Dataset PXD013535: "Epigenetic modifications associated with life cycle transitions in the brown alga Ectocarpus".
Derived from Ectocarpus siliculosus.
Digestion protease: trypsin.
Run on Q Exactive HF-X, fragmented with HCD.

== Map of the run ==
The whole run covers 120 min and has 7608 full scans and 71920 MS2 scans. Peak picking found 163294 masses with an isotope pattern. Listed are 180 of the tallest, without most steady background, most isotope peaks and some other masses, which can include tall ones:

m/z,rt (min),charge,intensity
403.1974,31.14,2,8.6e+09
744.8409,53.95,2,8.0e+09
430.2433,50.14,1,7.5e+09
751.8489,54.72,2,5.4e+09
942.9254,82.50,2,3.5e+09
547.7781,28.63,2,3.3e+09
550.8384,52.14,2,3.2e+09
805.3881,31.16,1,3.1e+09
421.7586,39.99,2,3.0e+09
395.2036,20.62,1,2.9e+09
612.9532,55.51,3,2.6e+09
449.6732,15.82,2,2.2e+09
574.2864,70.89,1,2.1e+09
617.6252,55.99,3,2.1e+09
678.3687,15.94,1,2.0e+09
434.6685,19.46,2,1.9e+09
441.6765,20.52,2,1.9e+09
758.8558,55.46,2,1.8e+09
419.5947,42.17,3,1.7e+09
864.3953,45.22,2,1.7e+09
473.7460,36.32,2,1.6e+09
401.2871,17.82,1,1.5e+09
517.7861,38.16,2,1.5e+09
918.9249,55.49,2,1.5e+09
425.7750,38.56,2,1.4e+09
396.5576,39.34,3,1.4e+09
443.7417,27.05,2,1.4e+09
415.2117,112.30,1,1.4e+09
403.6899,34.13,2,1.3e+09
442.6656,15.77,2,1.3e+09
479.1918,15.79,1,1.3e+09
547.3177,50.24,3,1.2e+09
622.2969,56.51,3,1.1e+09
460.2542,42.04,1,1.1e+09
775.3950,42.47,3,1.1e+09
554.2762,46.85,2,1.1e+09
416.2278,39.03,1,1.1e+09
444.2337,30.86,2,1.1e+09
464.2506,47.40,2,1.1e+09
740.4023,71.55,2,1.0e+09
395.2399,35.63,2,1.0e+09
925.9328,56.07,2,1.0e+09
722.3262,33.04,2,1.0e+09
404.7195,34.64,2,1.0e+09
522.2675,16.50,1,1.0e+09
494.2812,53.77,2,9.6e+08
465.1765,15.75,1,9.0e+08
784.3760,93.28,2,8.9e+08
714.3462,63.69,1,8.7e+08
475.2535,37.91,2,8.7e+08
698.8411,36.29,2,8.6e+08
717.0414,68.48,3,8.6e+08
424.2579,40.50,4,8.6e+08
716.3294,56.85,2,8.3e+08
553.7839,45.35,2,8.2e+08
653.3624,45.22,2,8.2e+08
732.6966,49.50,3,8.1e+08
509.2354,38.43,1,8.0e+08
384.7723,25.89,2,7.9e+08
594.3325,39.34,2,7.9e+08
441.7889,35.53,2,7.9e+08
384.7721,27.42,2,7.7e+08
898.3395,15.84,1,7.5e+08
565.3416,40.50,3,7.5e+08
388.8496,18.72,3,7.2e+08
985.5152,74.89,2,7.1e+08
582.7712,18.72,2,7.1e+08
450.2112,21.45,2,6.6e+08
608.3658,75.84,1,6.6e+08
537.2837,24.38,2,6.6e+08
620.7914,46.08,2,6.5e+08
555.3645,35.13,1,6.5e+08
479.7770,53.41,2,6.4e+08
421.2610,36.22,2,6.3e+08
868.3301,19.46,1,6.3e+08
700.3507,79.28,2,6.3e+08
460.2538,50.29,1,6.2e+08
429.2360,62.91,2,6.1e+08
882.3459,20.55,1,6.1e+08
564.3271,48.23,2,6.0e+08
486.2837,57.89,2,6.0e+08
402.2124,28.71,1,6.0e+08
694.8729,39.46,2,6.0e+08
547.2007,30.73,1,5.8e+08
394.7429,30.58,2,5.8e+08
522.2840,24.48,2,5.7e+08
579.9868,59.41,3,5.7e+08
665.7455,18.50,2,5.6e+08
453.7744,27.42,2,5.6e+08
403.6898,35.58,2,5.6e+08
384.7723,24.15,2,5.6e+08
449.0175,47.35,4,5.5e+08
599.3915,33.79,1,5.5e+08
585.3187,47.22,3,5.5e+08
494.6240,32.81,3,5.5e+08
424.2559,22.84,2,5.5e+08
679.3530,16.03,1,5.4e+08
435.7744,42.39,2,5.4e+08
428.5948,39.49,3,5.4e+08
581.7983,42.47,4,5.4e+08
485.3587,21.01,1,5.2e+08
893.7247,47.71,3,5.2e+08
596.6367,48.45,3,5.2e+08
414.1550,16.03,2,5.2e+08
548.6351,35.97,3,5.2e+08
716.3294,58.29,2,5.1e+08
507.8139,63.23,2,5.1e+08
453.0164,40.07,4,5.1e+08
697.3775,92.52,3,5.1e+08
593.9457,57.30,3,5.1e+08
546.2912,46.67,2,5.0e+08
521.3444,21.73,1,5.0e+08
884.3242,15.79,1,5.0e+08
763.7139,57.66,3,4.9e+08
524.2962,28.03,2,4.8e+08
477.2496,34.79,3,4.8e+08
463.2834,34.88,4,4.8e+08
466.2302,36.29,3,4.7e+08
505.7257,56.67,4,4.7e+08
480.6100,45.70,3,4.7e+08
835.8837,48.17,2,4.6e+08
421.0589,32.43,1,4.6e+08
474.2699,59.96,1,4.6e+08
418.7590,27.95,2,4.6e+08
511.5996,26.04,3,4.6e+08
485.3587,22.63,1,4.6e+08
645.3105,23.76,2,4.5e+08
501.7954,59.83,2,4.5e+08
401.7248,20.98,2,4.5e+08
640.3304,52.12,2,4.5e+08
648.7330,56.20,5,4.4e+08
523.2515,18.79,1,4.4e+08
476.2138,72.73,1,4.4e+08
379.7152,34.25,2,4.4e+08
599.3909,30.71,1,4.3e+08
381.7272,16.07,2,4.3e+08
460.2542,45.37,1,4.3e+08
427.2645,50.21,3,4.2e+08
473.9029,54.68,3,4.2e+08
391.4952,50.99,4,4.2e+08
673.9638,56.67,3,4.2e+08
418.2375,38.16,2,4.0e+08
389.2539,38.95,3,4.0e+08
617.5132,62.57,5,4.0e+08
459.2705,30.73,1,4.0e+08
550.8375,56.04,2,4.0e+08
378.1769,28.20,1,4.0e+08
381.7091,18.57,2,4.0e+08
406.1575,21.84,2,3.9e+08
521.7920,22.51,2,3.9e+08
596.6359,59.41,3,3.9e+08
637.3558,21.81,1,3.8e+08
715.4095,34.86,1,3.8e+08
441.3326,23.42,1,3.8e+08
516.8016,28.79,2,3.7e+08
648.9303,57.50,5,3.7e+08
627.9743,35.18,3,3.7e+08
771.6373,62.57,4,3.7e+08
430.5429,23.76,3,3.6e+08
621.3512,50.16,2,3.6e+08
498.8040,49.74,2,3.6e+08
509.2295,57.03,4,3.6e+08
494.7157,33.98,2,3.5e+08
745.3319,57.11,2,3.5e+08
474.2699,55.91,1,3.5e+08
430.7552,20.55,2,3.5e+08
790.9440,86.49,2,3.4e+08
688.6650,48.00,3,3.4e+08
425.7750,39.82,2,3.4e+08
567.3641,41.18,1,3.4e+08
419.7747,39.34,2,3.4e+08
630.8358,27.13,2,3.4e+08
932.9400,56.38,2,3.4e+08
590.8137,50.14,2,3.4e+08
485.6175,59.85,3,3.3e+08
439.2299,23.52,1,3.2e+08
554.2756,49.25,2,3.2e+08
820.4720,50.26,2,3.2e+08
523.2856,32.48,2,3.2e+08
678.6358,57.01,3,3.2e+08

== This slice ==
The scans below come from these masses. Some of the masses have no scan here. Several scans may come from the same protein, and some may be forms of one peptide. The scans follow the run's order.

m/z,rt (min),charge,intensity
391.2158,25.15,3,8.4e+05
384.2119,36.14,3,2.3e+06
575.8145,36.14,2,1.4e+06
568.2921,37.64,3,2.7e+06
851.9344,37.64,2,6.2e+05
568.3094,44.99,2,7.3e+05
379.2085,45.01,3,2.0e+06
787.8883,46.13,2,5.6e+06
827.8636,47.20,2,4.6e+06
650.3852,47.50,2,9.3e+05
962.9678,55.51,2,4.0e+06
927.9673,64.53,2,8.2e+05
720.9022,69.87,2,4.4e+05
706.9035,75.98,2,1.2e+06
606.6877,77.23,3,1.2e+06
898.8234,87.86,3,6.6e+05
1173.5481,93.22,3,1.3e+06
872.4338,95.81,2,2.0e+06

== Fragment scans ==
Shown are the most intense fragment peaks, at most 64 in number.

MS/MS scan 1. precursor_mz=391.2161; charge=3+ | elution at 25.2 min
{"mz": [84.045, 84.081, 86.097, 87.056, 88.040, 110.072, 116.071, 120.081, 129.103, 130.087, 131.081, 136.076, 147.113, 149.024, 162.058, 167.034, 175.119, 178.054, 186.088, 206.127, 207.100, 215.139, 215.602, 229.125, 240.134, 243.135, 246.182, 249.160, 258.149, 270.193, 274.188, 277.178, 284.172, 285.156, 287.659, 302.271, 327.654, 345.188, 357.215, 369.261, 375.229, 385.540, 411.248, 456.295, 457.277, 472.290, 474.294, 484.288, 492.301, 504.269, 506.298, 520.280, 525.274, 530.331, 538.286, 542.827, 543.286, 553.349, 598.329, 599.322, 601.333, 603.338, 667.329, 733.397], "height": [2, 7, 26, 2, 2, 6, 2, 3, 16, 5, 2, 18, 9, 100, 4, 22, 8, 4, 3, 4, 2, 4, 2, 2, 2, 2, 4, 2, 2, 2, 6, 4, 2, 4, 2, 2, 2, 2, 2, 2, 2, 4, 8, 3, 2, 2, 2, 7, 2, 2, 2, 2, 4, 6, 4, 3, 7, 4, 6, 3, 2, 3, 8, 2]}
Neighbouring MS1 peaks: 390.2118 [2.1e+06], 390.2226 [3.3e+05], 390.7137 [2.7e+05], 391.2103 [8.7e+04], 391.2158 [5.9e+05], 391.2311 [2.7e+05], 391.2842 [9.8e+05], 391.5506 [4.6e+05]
Ions assigned: immonium L/I at 86.097; immonium Y at 136.076; y1 at 175.119; y3 at 411.248; b4 at 484.288; y2 at 274.188; immonium H at 110.072; b5 at 598.329; y3 2+ at 206.127; p-NH3 3+ at 385.540; a4 at 456.295; immonium D at 88.040; b2 at 270.193; y4 2+ at 287.659; immonium N at 87.056; b3 at 369.261
Best candidate: RLVDNYHVR (prob. 99%)
Protein: Carbamoyl phosphate synthase arginine-specific large chain (CPS, D8LQL4)

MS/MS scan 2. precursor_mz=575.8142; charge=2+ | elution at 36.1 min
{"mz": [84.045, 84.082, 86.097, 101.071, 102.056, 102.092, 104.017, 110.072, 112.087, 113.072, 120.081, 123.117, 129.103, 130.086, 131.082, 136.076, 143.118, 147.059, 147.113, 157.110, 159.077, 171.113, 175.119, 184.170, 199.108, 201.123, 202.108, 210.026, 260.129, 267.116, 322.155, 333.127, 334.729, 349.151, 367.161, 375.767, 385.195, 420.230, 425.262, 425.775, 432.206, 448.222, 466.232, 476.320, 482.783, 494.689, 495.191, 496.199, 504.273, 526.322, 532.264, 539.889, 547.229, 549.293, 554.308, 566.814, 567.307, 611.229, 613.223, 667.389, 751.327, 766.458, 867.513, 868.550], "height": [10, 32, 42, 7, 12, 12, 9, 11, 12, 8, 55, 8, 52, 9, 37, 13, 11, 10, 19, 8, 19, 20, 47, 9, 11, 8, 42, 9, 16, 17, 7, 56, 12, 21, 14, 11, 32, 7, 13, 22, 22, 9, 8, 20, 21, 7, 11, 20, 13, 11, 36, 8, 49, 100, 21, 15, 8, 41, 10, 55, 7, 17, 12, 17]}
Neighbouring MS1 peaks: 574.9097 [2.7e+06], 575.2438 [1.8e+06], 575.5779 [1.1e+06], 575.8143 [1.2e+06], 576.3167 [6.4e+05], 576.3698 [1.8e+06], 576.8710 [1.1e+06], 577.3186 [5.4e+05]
Ions assigned: y5 at 667.389; y1 at 175.119; immonium L/I at 86.097; y8 2+ at 482.783; y4 at 554.308; a2 at 159.077; y6 at 766.458; p-H2O 2+ at 566.814; b4-H2O at 367.161; y3 at 425.262; y7 at 867.513; a1 at 102.056; immonium R-NH3 at 112.087; immonium H at 110.072; immonium E-H2O at 84.045; b5-H2O at 466.232; y1-H2O at 157.110; p-NH3 2+ at 567.307
Best candidate: EGPTVIEHIR (prob. 99%)
Protein: Carbamoyl phosphate synthase arginine-specific large chain (CPS, D8LQL4)

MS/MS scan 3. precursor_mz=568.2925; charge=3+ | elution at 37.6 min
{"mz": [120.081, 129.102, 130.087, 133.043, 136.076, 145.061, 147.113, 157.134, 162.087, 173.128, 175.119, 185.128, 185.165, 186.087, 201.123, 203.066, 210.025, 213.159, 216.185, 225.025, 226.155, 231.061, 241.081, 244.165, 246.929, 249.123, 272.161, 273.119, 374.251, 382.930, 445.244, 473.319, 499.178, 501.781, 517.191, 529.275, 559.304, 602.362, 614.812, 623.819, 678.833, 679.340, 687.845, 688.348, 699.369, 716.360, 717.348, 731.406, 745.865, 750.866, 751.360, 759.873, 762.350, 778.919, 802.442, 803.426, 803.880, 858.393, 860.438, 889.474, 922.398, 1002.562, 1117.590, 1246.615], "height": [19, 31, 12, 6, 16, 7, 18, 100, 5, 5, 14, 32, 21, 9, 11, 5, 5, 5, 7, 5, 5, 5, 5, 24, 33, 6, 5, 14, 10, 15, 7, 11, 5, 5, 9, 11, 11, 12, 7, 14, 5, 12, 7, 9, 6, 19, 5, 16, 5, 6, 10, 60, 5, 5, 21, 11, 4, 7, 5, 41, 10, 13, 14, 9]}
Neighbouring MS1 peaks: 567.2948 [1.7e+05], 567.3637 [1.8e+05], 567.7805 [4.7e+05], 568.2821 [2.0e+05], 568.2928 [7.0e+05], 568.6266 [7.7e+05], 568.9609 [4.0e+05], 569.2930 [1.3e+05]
Ions assigned: a2 at 157.134; y14 2+ at 759.873; y8 at 889.474; b2 at 185.128; y1-H2O at 129.102; a3 at 244.165; y7 at 802.442; y13 2+ at 716.360; y1 at 147.113; y6 at 731.406; int. SGQ at 273.119; y10 at 1117.590; y11 2+ at 623.819; y9 at 1002.562; y12-NH3 2+ at 679.340; y5 at 602.362; y1-NH3 at 130.087; int. LS at 201.123; y4 at 473.319; y14-NH3 2+ at 751.360; y3 at 374.251; y12 2+ 13C at 688.348; int. GQ at 186.087; y11 at 1246.615; int. SG at 145.061; y11-H2O 2+ at 614.812; y12 2+ at 687.845; y8 2+ at 445.244; y14-H2O 2+ at 750.866; int. LS-CO at 173.128; b3 at 272.161; y9 2+ at 501.781; y12-H2O 2+ at 678.833
Best candidate: ALSGQEDLSAEEVARK (prob. 99%)
Protein: ATP-dependent protease peptidase subunit (Esi_0005_0263, D8LNX4)

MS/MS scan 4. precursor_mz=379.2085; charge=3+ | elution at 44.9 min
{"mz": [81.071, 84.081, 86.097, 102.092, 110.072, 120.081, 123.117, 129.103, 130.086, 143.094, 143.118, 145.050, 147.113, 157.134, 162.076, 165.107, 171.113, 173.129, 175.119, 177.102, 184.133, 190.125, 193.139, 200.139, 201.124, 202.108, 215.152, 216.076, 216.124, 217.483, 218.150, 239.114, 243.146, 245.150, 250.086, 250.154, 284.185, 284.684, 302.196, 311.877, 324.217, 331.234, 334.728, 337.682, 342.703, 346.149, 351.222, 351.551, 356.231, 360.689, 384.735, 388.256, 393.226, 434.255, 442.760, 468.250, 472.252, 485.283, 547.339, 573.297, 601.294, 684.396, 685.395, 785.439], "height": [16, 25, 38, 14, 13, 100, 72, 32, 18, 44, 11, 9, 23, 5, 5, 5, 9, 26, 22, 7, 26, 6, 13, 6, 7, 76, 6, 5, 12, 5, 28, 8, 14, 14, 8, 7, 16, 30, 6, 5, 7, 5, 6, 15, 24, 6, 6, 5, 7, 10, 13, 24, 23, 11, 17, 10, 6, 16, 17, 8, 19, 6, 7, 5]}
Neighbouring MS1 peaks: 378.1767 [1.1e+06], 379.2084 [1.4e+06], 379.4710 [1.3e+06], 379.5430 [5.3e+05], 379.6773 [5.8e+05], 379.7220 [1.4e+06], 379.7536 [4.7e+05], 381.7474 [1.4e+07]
Ions assigned: immonium F at 120.081; immonium L/I at 86.097; y1-H2O at 129.103; y2 at 218.150; a2 at 173.129; immonium K-NH3 at 84.081; y4 at 388.256; y1 at 147.113; b5 at 601.294; y1-NH3 at 130.086; y8 2+ at 468.250; a5 at 573.297; b2 at 201.124; y2-H2O at 200.139; b4 at 472.252; y3 at 331.234
Best candidate: SLRDEFGLAK (prob. 99%)
Protein: Carbamoyl phosphate synthase arginine-specific large chain (CPS, D8LQL4)
Likely also present: NKIAGFVTHLMKR, 4+, precursor 379.47. Ions: y1 at 175.119; b2 at 243.146; b3 at 356.231; y3 at 434.255; y4 at 547.339; y5 at 684.396

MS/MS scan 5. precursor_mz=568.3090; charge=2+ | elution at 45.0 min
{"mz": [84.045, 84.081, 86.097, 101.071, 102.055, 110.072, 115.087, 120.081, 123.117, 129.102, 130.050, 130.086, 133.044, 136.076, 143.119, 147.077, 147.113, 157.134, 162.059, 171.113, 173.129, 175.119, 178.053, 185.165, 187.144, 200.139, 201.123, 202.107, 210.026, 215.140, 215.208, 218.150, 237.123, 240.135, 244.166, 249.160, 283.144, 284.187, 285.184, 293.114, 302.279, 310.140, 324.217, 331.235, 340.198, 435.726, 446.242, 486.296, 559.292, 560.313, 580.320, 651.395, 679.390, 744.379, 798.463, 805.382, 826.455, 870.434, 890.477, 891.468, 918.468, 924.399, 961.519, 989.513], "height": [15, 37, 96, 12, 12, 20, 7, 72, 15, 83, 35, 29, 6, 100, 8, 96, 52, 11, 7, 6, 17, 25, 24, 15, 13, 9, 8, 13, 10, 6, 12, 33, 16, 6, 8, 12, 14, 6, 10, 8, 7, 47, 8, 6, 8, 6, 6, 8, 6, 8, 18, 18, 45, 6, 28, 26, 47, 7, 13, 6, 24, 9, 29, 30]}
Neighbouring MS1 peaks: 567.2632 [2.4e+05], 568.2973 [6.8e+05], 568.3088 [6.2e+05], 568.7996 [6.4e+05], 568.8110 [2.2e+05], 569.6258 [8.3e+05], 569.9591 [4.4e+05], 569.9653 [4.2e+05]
Same neutral mass as scan 4, at another charge and at about the same time. The peaks in common include that scan's b2, y1, y2 and y3.
Ions assigned: immonium L/I at 86.097; y1-H2O at 129.102; immonium F at 120.081; y1 at 147.113; immonium K-NH3 at 84.081; y2 at 218.150; b9 at 989.513; y1-NH3 at 130.086; b7 at 805.382; b8 at 918.468; a2 at 173.129; immonium E-H2O at 84.045; a8 at 890.477; immonium E at 102.055; y2-H2O at 200.139; b2 at 201.123; b3-NH3 at 340.198; y3 at 331.235
Best candidate: SLRDEFGLAK (prob. 90%)
Protein: Carbamoyl phosphate synthase arginine-specific large chain (CPS, D8LQL4)

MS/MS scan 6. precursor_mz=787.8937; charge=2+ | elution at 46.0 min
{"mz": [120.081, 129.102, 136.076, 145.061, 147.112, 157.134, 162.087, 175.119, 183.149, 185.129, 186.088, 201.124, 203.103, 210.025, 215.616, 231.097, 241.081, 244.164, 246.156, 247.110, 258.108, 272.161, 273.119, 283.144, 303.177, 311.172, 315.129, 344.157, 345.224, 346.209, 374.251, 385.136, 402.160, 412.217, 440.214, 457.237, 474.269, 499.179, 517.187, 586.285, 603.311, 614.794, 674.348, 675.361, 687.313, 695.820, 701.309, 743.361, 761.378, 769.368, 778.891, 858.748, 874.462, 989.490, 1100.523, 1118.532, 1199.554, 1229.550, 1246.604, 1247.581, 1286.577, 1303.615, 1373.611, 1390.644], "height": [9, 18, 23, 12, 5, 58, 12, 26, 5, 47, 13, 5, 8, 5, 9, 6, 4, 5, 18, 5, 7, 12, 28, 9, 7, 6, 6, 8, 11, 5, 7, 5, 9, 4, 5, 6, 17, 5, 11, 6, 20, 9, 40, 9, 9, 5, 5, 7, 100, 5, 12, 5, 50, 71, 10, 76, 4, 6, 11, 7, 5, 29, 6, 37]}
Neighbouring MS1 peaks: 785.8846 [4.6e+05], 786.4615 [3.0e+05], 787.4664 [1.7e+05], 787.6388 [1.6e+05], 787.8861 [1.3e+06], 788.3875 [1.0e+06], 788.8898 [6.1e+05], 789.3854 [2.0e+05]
Compared with scan 3, this peptide measures about 128.08 Da lighter. Recurring here: scan 3's b2 and b3. Shifted by that mass: scan 3's y5 to 474.269 (y4 here), y6 to 603.311 (y5 here), y7 to 674.348 (y6 here), y8 to 761.378 (y7 here), y9 to 874.462 (y8 here).
Ions assigned: y7 at 761.378; y10 at 1118.532; y9 at 989.490; a2 at 157.134; y8 at 874.462; b2 at 185.129; y6 at 674.348; y13 at 1390.644; y12 at 1303.615; int. SGQ at 273.119; y1 at 175.119; y5 at 603.311; y2 at 246.156; y4 at 474.269; int. GQ at 186.088; b3 at 272.161; int. SG at 145.061; y3 at 345.224; y10-H2O at 1100.523; y11-H2O 2+ at 614.794; y13-NH3 2+ at 687.313; int. SGQE at 402.160; int. QE at 258.108; y7-H2O at 743.361; y13-NH3 at 1373.611; b5 at 457.237; b6 at 586.285; int. GQE at 315.129; b4-H2O at 311.172; b7 at 701.309; a3 at 244.164; y13 2+ at 695.820; int. LS at 201.124; y12-NH3 at 1286.577; b5-NH3 at 440.214
Best candidate: ALSGQEDLSAEEVAR (prob. 90%)
Protein: ATP-dependent protease peptidase subunit (Esi_0005_0263, D8LNX4)

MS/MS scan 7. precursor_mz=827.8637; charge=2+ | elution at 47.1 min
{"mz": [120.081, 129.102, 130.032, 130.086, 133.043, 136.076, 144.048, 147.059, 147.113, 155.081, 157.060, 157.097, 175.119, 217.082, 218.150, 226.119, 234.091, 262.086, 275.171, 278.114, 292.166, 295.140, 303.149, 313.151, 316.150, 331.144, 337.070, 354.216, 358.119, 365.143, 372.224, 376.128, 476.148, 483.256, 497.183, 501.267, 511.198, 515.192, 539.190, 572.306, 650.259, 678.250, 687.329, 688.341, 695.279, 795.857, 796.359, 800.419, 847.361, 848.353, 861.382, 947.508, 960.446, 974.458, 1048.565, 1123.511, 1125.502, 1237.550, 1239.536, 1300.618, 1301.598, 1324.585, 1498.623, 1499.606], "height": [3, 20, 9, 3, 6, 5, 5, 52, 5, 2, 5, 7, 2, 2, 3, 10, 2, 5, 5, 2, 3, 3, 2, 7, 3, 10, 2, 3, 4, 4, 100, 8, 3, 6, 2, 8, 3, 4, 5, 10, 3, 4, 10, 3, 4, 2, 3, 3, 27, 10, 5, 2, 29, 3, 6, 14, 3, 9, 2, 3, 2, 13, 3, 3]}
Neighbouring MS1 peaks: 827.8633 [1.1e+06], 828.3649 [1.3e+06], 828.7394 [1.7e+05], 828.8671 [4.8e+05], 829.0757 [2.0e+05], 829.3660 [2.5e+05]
Ions assigned: nothing assigned
Best candidate: no peptide assigned

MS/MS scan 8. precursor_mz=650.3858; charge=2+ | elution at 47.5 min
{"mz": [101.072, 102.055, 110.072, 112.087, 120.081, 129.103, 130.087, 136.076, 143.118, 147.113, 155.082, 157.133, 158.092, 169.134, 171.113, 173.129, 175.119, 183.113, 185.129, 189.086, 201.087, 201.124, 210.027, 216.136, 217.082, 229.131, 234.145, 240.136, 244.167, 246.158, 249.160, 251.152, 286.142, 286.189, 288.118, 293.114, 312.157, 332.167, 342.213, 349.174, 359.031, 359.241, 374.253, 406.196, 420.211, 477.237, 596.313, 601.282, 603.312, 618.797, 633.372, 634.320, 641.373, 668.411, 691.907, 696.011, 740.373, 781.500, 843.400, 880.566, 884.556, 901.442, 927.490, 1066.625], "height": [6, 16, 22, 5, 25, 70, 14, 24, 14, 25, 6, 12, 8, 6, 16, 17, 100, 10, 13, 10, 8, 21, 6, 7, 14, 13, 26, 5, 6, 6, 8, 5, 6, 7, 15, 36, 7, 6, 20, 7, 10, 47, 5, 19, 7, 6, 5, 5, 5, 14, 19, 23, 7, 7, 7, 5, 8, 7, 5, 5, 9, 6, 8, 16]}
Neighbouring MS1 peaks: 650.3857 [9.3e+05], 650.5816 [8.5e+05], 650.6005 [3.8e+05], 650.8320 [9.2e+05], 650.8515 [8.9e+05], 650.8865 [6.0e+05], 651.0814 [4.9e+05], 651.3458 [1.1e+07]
Ions assigned: y1-H2O at 129.103; y2 at 234.145; y1 at 147.113; immonium E at 102.055; b10 at 1066.625; y1-NH3 at 130.087; b7 at 781.500; y2-H2O at 216.136; b6 at 668.411; y3 at 349.174; y4 at 420.211; immonium R-NH3 at 112.087; b8 at 880.566
Best candidate: RLEAVVLVADSK (prob. 90%)
Protein: ATP-dependent protease peptidase subunit (Esi_0005_0263, D8LNX4)

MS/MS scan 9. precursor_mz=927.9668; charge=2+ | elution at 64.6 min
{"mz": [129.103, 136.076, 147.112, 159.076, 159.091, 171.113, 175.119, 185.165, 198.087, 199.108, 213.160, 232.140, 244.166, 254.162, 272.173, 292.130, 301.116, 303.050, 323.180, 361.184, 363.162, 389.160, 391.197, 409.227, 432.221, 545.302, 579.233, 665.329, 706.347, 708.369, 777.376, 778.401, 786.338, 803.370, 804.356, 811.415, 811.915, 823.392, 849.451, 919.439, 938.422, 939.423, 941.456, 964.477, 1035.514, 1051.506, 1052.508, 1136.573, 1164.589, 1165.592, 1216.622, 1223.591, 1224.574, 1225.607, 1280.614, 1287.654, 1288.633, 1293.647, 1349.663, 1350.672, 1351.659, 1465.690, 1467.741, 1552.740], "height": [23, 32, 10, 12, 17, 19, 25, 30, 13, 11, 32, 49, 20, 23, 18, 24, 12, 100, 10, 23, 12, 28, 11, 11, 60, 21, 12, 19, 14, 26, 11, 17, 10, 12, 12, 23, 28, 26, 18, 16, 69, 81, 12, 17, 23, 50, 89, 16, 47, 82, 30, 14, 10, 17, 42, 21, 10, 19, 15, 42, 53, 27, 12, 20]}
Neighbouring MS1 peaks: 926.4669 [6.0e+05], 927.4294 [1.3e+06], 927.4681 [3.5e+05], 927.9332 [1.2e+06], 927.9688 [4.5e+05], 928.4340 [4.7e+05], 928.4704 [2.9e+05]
Ions assigned: y13 at 1351.659; y12 at 1280.614; b2 at 213.160; immonium Y at 136.076; y12-CH4SO at 1216.622; a2 at 185.165; y1 at 175.119; int. AGY at 292.130; y9 at 1035.514; y13-CH4SO at 1287.654; y5 at 665.329; y7 at 849.451; y8 at 964.477; y11 at 1223.591
Best candidate: VLAGYAGSTADALTLM[Oxidation]ER (prob. 99%)
Protein: ATP-dependent protease peptidase subunit (Esi_0005_0263, D8LNX4)
Likely also present: ASGSSDGQLIDDYIAEGR, 2+, precursor 927.43. Ions: b2 at 159.076; y2 at 232.140; y3 at 361.184; y4 at 432.221; y5 at 545.302; y6 at 708.369; y7 at 823.392; y8 at 938.422; y9 at 1051.506; y10 at 1164.589; y12 at 1349.663

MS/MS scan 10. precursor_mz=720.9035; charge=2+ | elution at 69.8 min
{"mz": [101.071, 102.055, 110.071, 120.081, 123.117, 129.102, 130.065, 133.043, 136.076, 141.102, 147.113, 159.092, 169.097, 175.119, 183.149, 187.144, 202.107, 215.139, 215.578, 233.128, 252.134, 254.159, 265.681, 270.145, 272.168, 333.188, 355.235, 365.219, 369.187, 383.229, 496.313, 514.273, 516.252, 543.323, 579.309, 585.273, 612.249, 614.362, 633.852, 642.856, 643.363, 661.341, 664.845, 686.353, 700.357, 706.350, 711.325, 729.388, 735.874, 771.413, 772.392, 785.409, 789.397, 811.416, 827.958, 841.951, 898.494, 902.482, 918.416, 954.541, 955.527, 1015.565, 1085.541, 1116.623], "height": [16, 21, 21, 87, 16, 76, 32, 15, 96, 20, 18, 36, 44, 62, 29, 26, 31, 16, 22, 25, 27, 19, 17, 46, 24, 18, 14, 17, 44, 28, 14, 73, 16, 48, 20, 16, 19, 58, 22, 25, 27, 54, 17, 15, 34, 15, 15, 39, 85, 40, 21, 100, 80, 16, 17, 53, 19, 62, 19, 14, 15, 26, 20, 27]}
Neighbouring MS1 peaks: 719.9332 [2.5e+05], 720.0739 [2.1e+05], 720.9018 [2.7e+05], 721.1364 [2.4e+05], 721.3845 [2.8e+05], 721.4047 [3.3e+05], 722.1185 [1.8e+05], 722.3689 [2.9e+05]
Ions assigned: immonium F at 120.081; y7 at 789.397; a2 at 129.102; y5 at 514.273; y8 at 902.482; y1 at 175.119; y6 at 661.341; int. PAT at 270.145; int. PATL at 383.229; int. PAT-H2O at 252.134; y10 at 1116.623; y12 2+ 13C at 643.363; y9 at 1015.565; y12 2+ at 642.856; y12-H2O 2+ at 633.852; immonium Q at 101.071; int. LLQ at 355.235; int. PATLL at 496.313
Best candidate: GVPATLLQFPGGQR (prob. 99%)
Protein: Carbamoyl phosphate synthase arginine-specific large chain (CPS, D8LQL4)
Likely also present: RPDGSLIRFDGNAAVLLNNQDAPIGTR, 4+, precursor 720.88. Ions: b2 at 254.159; y3 at 333.188; b3 at 369.187; y5 at 543.323; y6 at 614.362; y7 at 729.388

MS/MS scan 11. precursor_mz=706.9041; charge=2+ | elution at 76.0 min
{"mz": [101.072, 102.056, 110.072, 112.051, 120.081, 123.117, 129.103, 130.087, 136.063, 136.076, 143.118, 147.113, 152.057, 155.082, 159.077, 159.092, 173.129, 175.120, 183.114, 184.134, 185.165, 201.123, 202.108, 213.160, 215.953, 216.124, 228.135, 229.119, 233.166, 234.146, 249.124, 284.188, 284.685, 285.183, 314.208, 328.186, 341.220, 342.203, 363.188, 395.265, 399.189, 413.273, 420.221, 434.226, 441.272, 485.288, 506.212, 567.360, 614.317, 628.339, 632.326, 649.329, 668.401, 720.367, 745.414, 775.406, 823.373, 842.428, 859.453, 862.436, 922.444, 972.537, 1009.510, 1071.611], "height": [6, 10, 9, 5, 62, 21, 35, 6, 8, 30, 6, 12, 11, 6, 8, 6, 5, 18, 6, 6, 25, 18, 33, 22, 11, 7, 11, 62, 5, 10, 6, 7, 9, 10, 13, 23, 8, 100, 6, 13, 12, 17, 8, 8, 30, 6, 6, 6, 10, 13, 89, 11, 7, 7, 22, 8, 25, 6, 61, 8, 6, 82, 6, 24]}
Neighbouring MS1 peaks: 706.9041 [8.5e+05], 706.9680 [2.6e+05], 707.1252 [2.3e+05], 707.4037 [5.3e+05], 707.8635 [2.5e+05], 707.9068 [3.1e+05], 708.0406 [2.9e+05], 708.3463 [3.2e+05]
Ions assigned: b3 at 342.203; y6 at 632.326; y9 at 972.537; b2 at 229.119; y8 at 859.453; y1-H2O at 129.103; b4 at 441.272; int. LV-CO at 185.165; y10 at 1071.611; int. DLV at 328.186; int. LV at 213.160; y7 at 745.414; a2 at 201.123; a4 at 413.273; a3 at 314.208; int. PTAE at 399.189; y1 at 147.113; int. IN at 228.135; y2 at 234.146; immonium E at 102.056; y6-H2O at 614.317; y4 at 434.226; int. INL at 341.220; b6 at 668.401; y3 at 363.188; y8-NH3 at 842.428; y1-NH3 at 130.087
Best candidate: IDLVINLPTAESK (prob. 99%)
Protein: Carbamoyl phosphate synthase arginine-specific large chain (CPS, D8LQL4)

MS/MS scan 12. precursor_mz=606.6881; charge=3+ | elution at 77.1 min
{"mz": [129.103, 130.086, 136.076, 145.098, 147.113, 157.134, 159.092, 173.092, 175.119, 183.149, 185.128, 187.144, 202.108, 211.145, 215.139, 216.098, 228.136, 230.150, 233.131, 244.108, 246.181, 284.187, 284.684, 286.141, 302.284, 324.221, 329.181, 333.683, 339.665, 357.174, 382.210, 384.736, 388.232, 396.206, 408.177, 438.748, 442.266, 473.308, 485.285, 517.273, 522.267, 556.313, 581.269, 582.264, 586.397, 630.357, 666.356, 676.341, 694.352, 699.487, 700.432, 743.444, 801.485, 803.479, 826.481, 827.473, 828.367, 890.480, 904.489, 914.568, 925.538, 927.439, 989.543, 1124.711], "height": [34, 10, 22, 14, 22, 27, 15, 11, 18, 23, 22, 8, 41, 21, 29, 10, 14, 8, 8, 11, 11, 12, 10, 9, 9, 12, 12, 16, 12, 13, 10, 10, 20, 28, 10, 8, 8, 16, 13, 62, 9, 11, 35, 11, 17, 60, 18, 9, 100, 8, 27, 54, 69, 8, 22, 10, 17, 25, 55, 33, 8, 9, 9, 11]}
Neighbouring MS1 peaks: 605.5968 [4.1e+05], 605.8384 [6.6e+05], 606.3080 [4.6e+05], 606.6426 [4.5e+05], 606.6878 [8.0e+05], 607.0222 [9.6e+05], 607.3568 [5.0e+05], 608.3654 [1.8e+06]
Ions assigned: b7 at 694.352; y7 at 801.485; b9 at 904.489; b6 at 581.269; y1-H2O at 129.103; y8 at 914.568; b8 2+ at 396.206; y6 at 700.432; y1 at 147.113; a7 at 666.356; y5 at 586.397; y4 at 473.308; a2 at 145.098; int. LTN at 329.181; b2 at 173.092; y2 at 246.181; y10 at 1124.711; b16-H2O 2+ at 827.473; y1-NH3 at 130.086; int. AVD at 286.141; b7-H2O at 676.341; int. LLTN at 442.266
Best candidate: TAVDHGIPLLTNLNLVK (prob. 99%)
Protein: Carbamoyl phosphate synthase arginine-specific large chain (CPS, D8LQL4)
Likely also present: IADGLGDGEVM[Oxidation]LLENVR, 3+, precursor 606.31. Ions: y1 at 175.119; b2 at 185.128; b4 at 357.174; y3 at 388.232; y4 at 517.273; y5 at 630.357; y6 at 743.444; y7 at 890.480; b10 at 927.439; y8 at 989.543

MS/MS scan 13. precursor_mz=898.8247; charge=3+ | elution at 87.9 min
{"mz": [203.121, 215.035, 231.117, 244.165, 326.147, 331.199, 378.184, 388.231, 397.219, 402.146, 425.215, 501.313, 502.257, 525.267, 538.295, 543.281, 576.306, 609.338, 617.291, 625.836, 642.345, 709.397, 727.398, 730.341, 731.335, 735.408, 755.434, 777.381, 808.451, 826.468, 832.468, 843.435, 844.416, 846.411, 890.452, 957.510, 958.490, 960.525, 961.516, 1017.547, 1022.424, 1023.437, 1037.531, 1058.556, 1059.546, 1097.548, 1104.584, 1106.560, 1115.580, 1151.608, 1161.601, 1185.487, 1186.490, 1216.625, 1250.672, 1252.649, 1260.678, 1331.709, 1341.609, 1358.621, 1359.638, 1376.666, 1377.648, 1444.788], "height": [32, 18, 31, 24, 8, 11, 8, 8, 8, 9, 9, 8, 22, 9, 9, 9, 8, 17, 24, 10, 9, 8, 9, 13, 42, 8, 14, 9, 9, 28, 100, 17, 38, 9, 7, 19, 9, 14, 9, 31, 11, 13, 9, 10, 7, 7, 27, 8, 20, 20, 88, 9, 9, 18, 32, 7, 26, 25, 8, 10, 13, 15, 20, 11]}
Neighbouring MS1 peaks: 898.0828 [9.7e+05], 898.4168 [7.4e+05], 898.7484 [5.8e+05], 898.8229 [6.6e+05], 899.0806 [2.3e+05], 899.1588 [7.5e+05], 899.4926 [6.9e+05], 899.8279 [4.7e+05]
Ions assigned: y8 at 832.468; y12 at 1161.601; b14 at 1250.672; y10 at 1017.547; b9 at 826.468; y11 at 1104.584; y13 at 1260.678; y14 at 1331.709; b13 at 1151.608; y9 at 960.525; b8 at 755.434; y15 at 1444.788; y21-H2O 2+ at 961.516; int. PNGGVI at 538.295; int. PNGGV at 425.215; b7 at 642.345; b6-H2O at 525.267; b6 at 543.281; b9-H2O at 808.451; y4 at 388.231; y7 at 735.408; int. PNGG at 326.147; y5 at 501.313
Best candidate: VTGLGDVLAPNGGVIAVGSGQPYALAAAR (prob. 99%)
Protein: ATP-dependent protease peptidase subunit (Esi_0005_0263, D8LNX4)

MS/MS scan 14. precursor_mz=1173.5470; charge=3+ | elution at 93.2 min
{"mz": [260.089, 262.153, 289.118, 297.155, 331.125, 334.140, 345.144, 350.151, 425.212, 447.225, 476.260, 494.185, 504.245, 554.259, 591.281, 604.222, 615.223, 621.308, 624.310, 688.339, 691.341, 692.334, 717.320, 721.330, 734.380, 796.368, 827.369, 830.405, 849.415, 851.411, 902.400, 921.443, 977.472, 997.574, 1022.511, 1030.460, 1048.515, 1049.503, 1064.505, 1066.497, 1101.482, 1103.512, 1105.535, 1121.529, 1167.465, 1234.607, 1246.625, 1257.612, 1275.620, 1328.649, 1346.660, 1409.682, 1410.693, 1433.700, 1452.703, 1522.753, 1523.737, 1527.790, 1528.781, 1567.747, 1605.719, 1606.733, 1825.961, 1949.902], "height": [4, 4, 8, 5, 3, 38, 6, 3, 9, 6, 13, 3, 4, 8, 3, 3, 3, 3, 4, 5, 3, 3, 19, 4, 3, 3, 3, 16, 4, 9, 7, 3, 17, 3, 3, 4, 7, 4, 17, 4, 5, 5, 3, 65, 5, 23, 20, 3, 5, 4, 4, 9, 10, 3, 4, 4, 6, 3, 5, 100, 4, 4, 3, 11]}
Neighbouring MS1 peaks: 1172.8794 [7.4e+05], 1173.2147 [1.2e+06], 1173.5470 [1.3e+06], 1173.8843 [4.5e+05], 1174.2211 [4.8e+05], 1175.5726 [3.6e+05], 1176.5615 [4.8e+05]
Ions assigned: nothing assigned
Best candidate: no confident match

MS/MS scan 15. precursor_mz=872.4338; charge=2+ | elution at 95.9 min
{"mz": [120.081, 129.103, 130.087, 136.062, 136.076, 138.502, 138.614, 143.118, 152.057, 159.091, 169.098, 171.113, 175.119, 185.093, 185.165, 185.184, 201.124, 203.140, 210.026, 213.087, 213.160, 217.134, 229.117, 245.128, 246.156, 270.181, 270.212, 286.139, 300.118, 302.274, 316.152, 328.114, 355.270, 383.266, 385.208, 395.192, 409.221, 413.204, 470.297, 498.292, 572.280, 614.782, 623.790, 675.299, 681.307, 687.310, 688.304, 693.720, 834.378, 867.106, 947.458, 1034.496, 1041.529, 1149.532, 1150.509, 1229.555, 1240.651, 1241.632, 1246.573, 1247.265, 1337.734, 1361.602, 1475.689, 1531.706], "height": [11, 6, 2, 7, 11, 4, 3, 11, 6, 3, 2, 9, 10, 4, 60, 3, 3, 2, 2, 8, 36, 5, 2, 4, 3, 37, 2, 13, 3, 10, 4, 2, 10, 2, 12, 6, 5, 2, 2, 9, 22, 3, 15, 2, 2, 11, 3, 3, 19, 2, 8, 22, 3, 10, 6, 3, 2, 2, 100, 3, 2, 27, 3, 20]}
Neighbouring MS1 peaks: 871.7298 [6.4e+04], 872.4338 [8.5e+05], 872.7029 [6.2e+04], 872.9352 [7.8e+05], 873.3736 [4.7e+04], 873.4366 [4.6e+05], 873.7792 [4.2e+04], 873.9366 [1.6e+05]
Ions assigned: y10 at 1246.573; a2 at 185.165; b3 at 270.181; b2 at 213.160; y11 at 1361.602; y4 at 572.280; y8 at 1034.496; y13 at 1531.706; y6 at 834.378; y10 2+ at 623.790; int. GLD at 286.139; int. VGLD at 385.208; immonium F at 120.081; y5 at 687.310; immonium Y at 136.076; int. GL-CO at 143.118; y1 at 175.119; a4 at 355.270; int. GL at 171.113; b5 at 498.292; int. DP at 213.087; y7 at 947.458; y3 at 409.221; int. DP-CO at 185.093; int. DSL at 316.152; y2 at 246.156; y10-NH3 at 1229.555; y10-H2O 2+ at 614.782; int. SL at 201.124; int. PDS at 300.118; a5 at 470.297; int. LD at 229.117; y11 2+ at 681.307; int. DPD at 328.114; b4 at 383.266; int. PDSLFD at 675.299; int. PDSL at 413.204
Best candidate: LVGLDPDSLFDYYAR (prob. 99%)
Protein: Carbamoyl phosphate synthase arginine-specific large chain (CPS, D8LQL4)

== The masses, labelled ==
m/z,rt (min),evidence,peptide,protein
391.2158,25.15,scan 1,RLVDNYHVR,CPS
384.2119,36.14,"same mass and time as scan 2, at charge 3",EGPTVIEHIR,CPS
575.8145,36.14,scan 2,EGPTVIEHIR,CPS
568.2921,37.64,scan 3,ALSGQEDLSAEEVARK,ATP-dependent protease peptidase subunit (D8LNX4)
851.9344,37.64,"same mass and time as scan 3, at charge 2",ALSGQEDLSAEEVARK,ATP-dependent protease peptidase subunit (D8LNX4)
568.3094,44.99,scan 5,SLRDEFGLAK,CPS
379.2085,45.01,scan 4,SLRDEFGLAK,CPS
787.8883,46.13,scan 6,ALSGQEDLSAEEVAR,ATP-dependent protease peptidase subunit (D8LNX4)
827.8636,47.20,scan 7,unknown,-
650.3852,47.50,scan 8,RLEAVVLVADSK,ATP-dependent protease peptidase subunit (D8LNX4)
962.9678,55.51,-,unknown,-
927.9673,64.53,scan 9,VLAGYAGSTADALTLM[Oxidation]ER,ATP-dependent protease peptidase subunit (D8LNX4)
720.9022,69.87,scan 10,GVPATLLQFPGGQR,CPS
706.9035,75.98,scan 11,IDLVINLPTAESK,CPS
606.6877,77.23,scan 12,TAVDHGIPLLTNLNLVK,CPS
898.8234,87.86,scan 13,VTGLGDVLAPNGGVIAVGSGQPYALAAAR,ATP-dependent protease peptidase subunit (D8LNX4)
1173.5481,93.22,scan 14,unknown,-
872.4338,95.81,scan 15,LVGLDPDSLFDYYAR,CPS

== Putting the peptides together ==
- Scans 1, 2, 4, 5, 10, 11, 12 and 15: 7 peptides of Carbamoyl phosphate synthase arginine-specific large chain (CPS, D8LQL4). These scans cover residues 80-89, 1379-1402, 1406-1427, 1429-1445 and 1459-1473 of its 1487 residues.
- Scans 3, 6, 8, 9 and 13: 5 peptides of ATP-dependent protease peptidase subunit (Esi_0005_0263, D8LNX4). These scans cover residues 74-91, 122-133 and 138-182 of its 212 residues.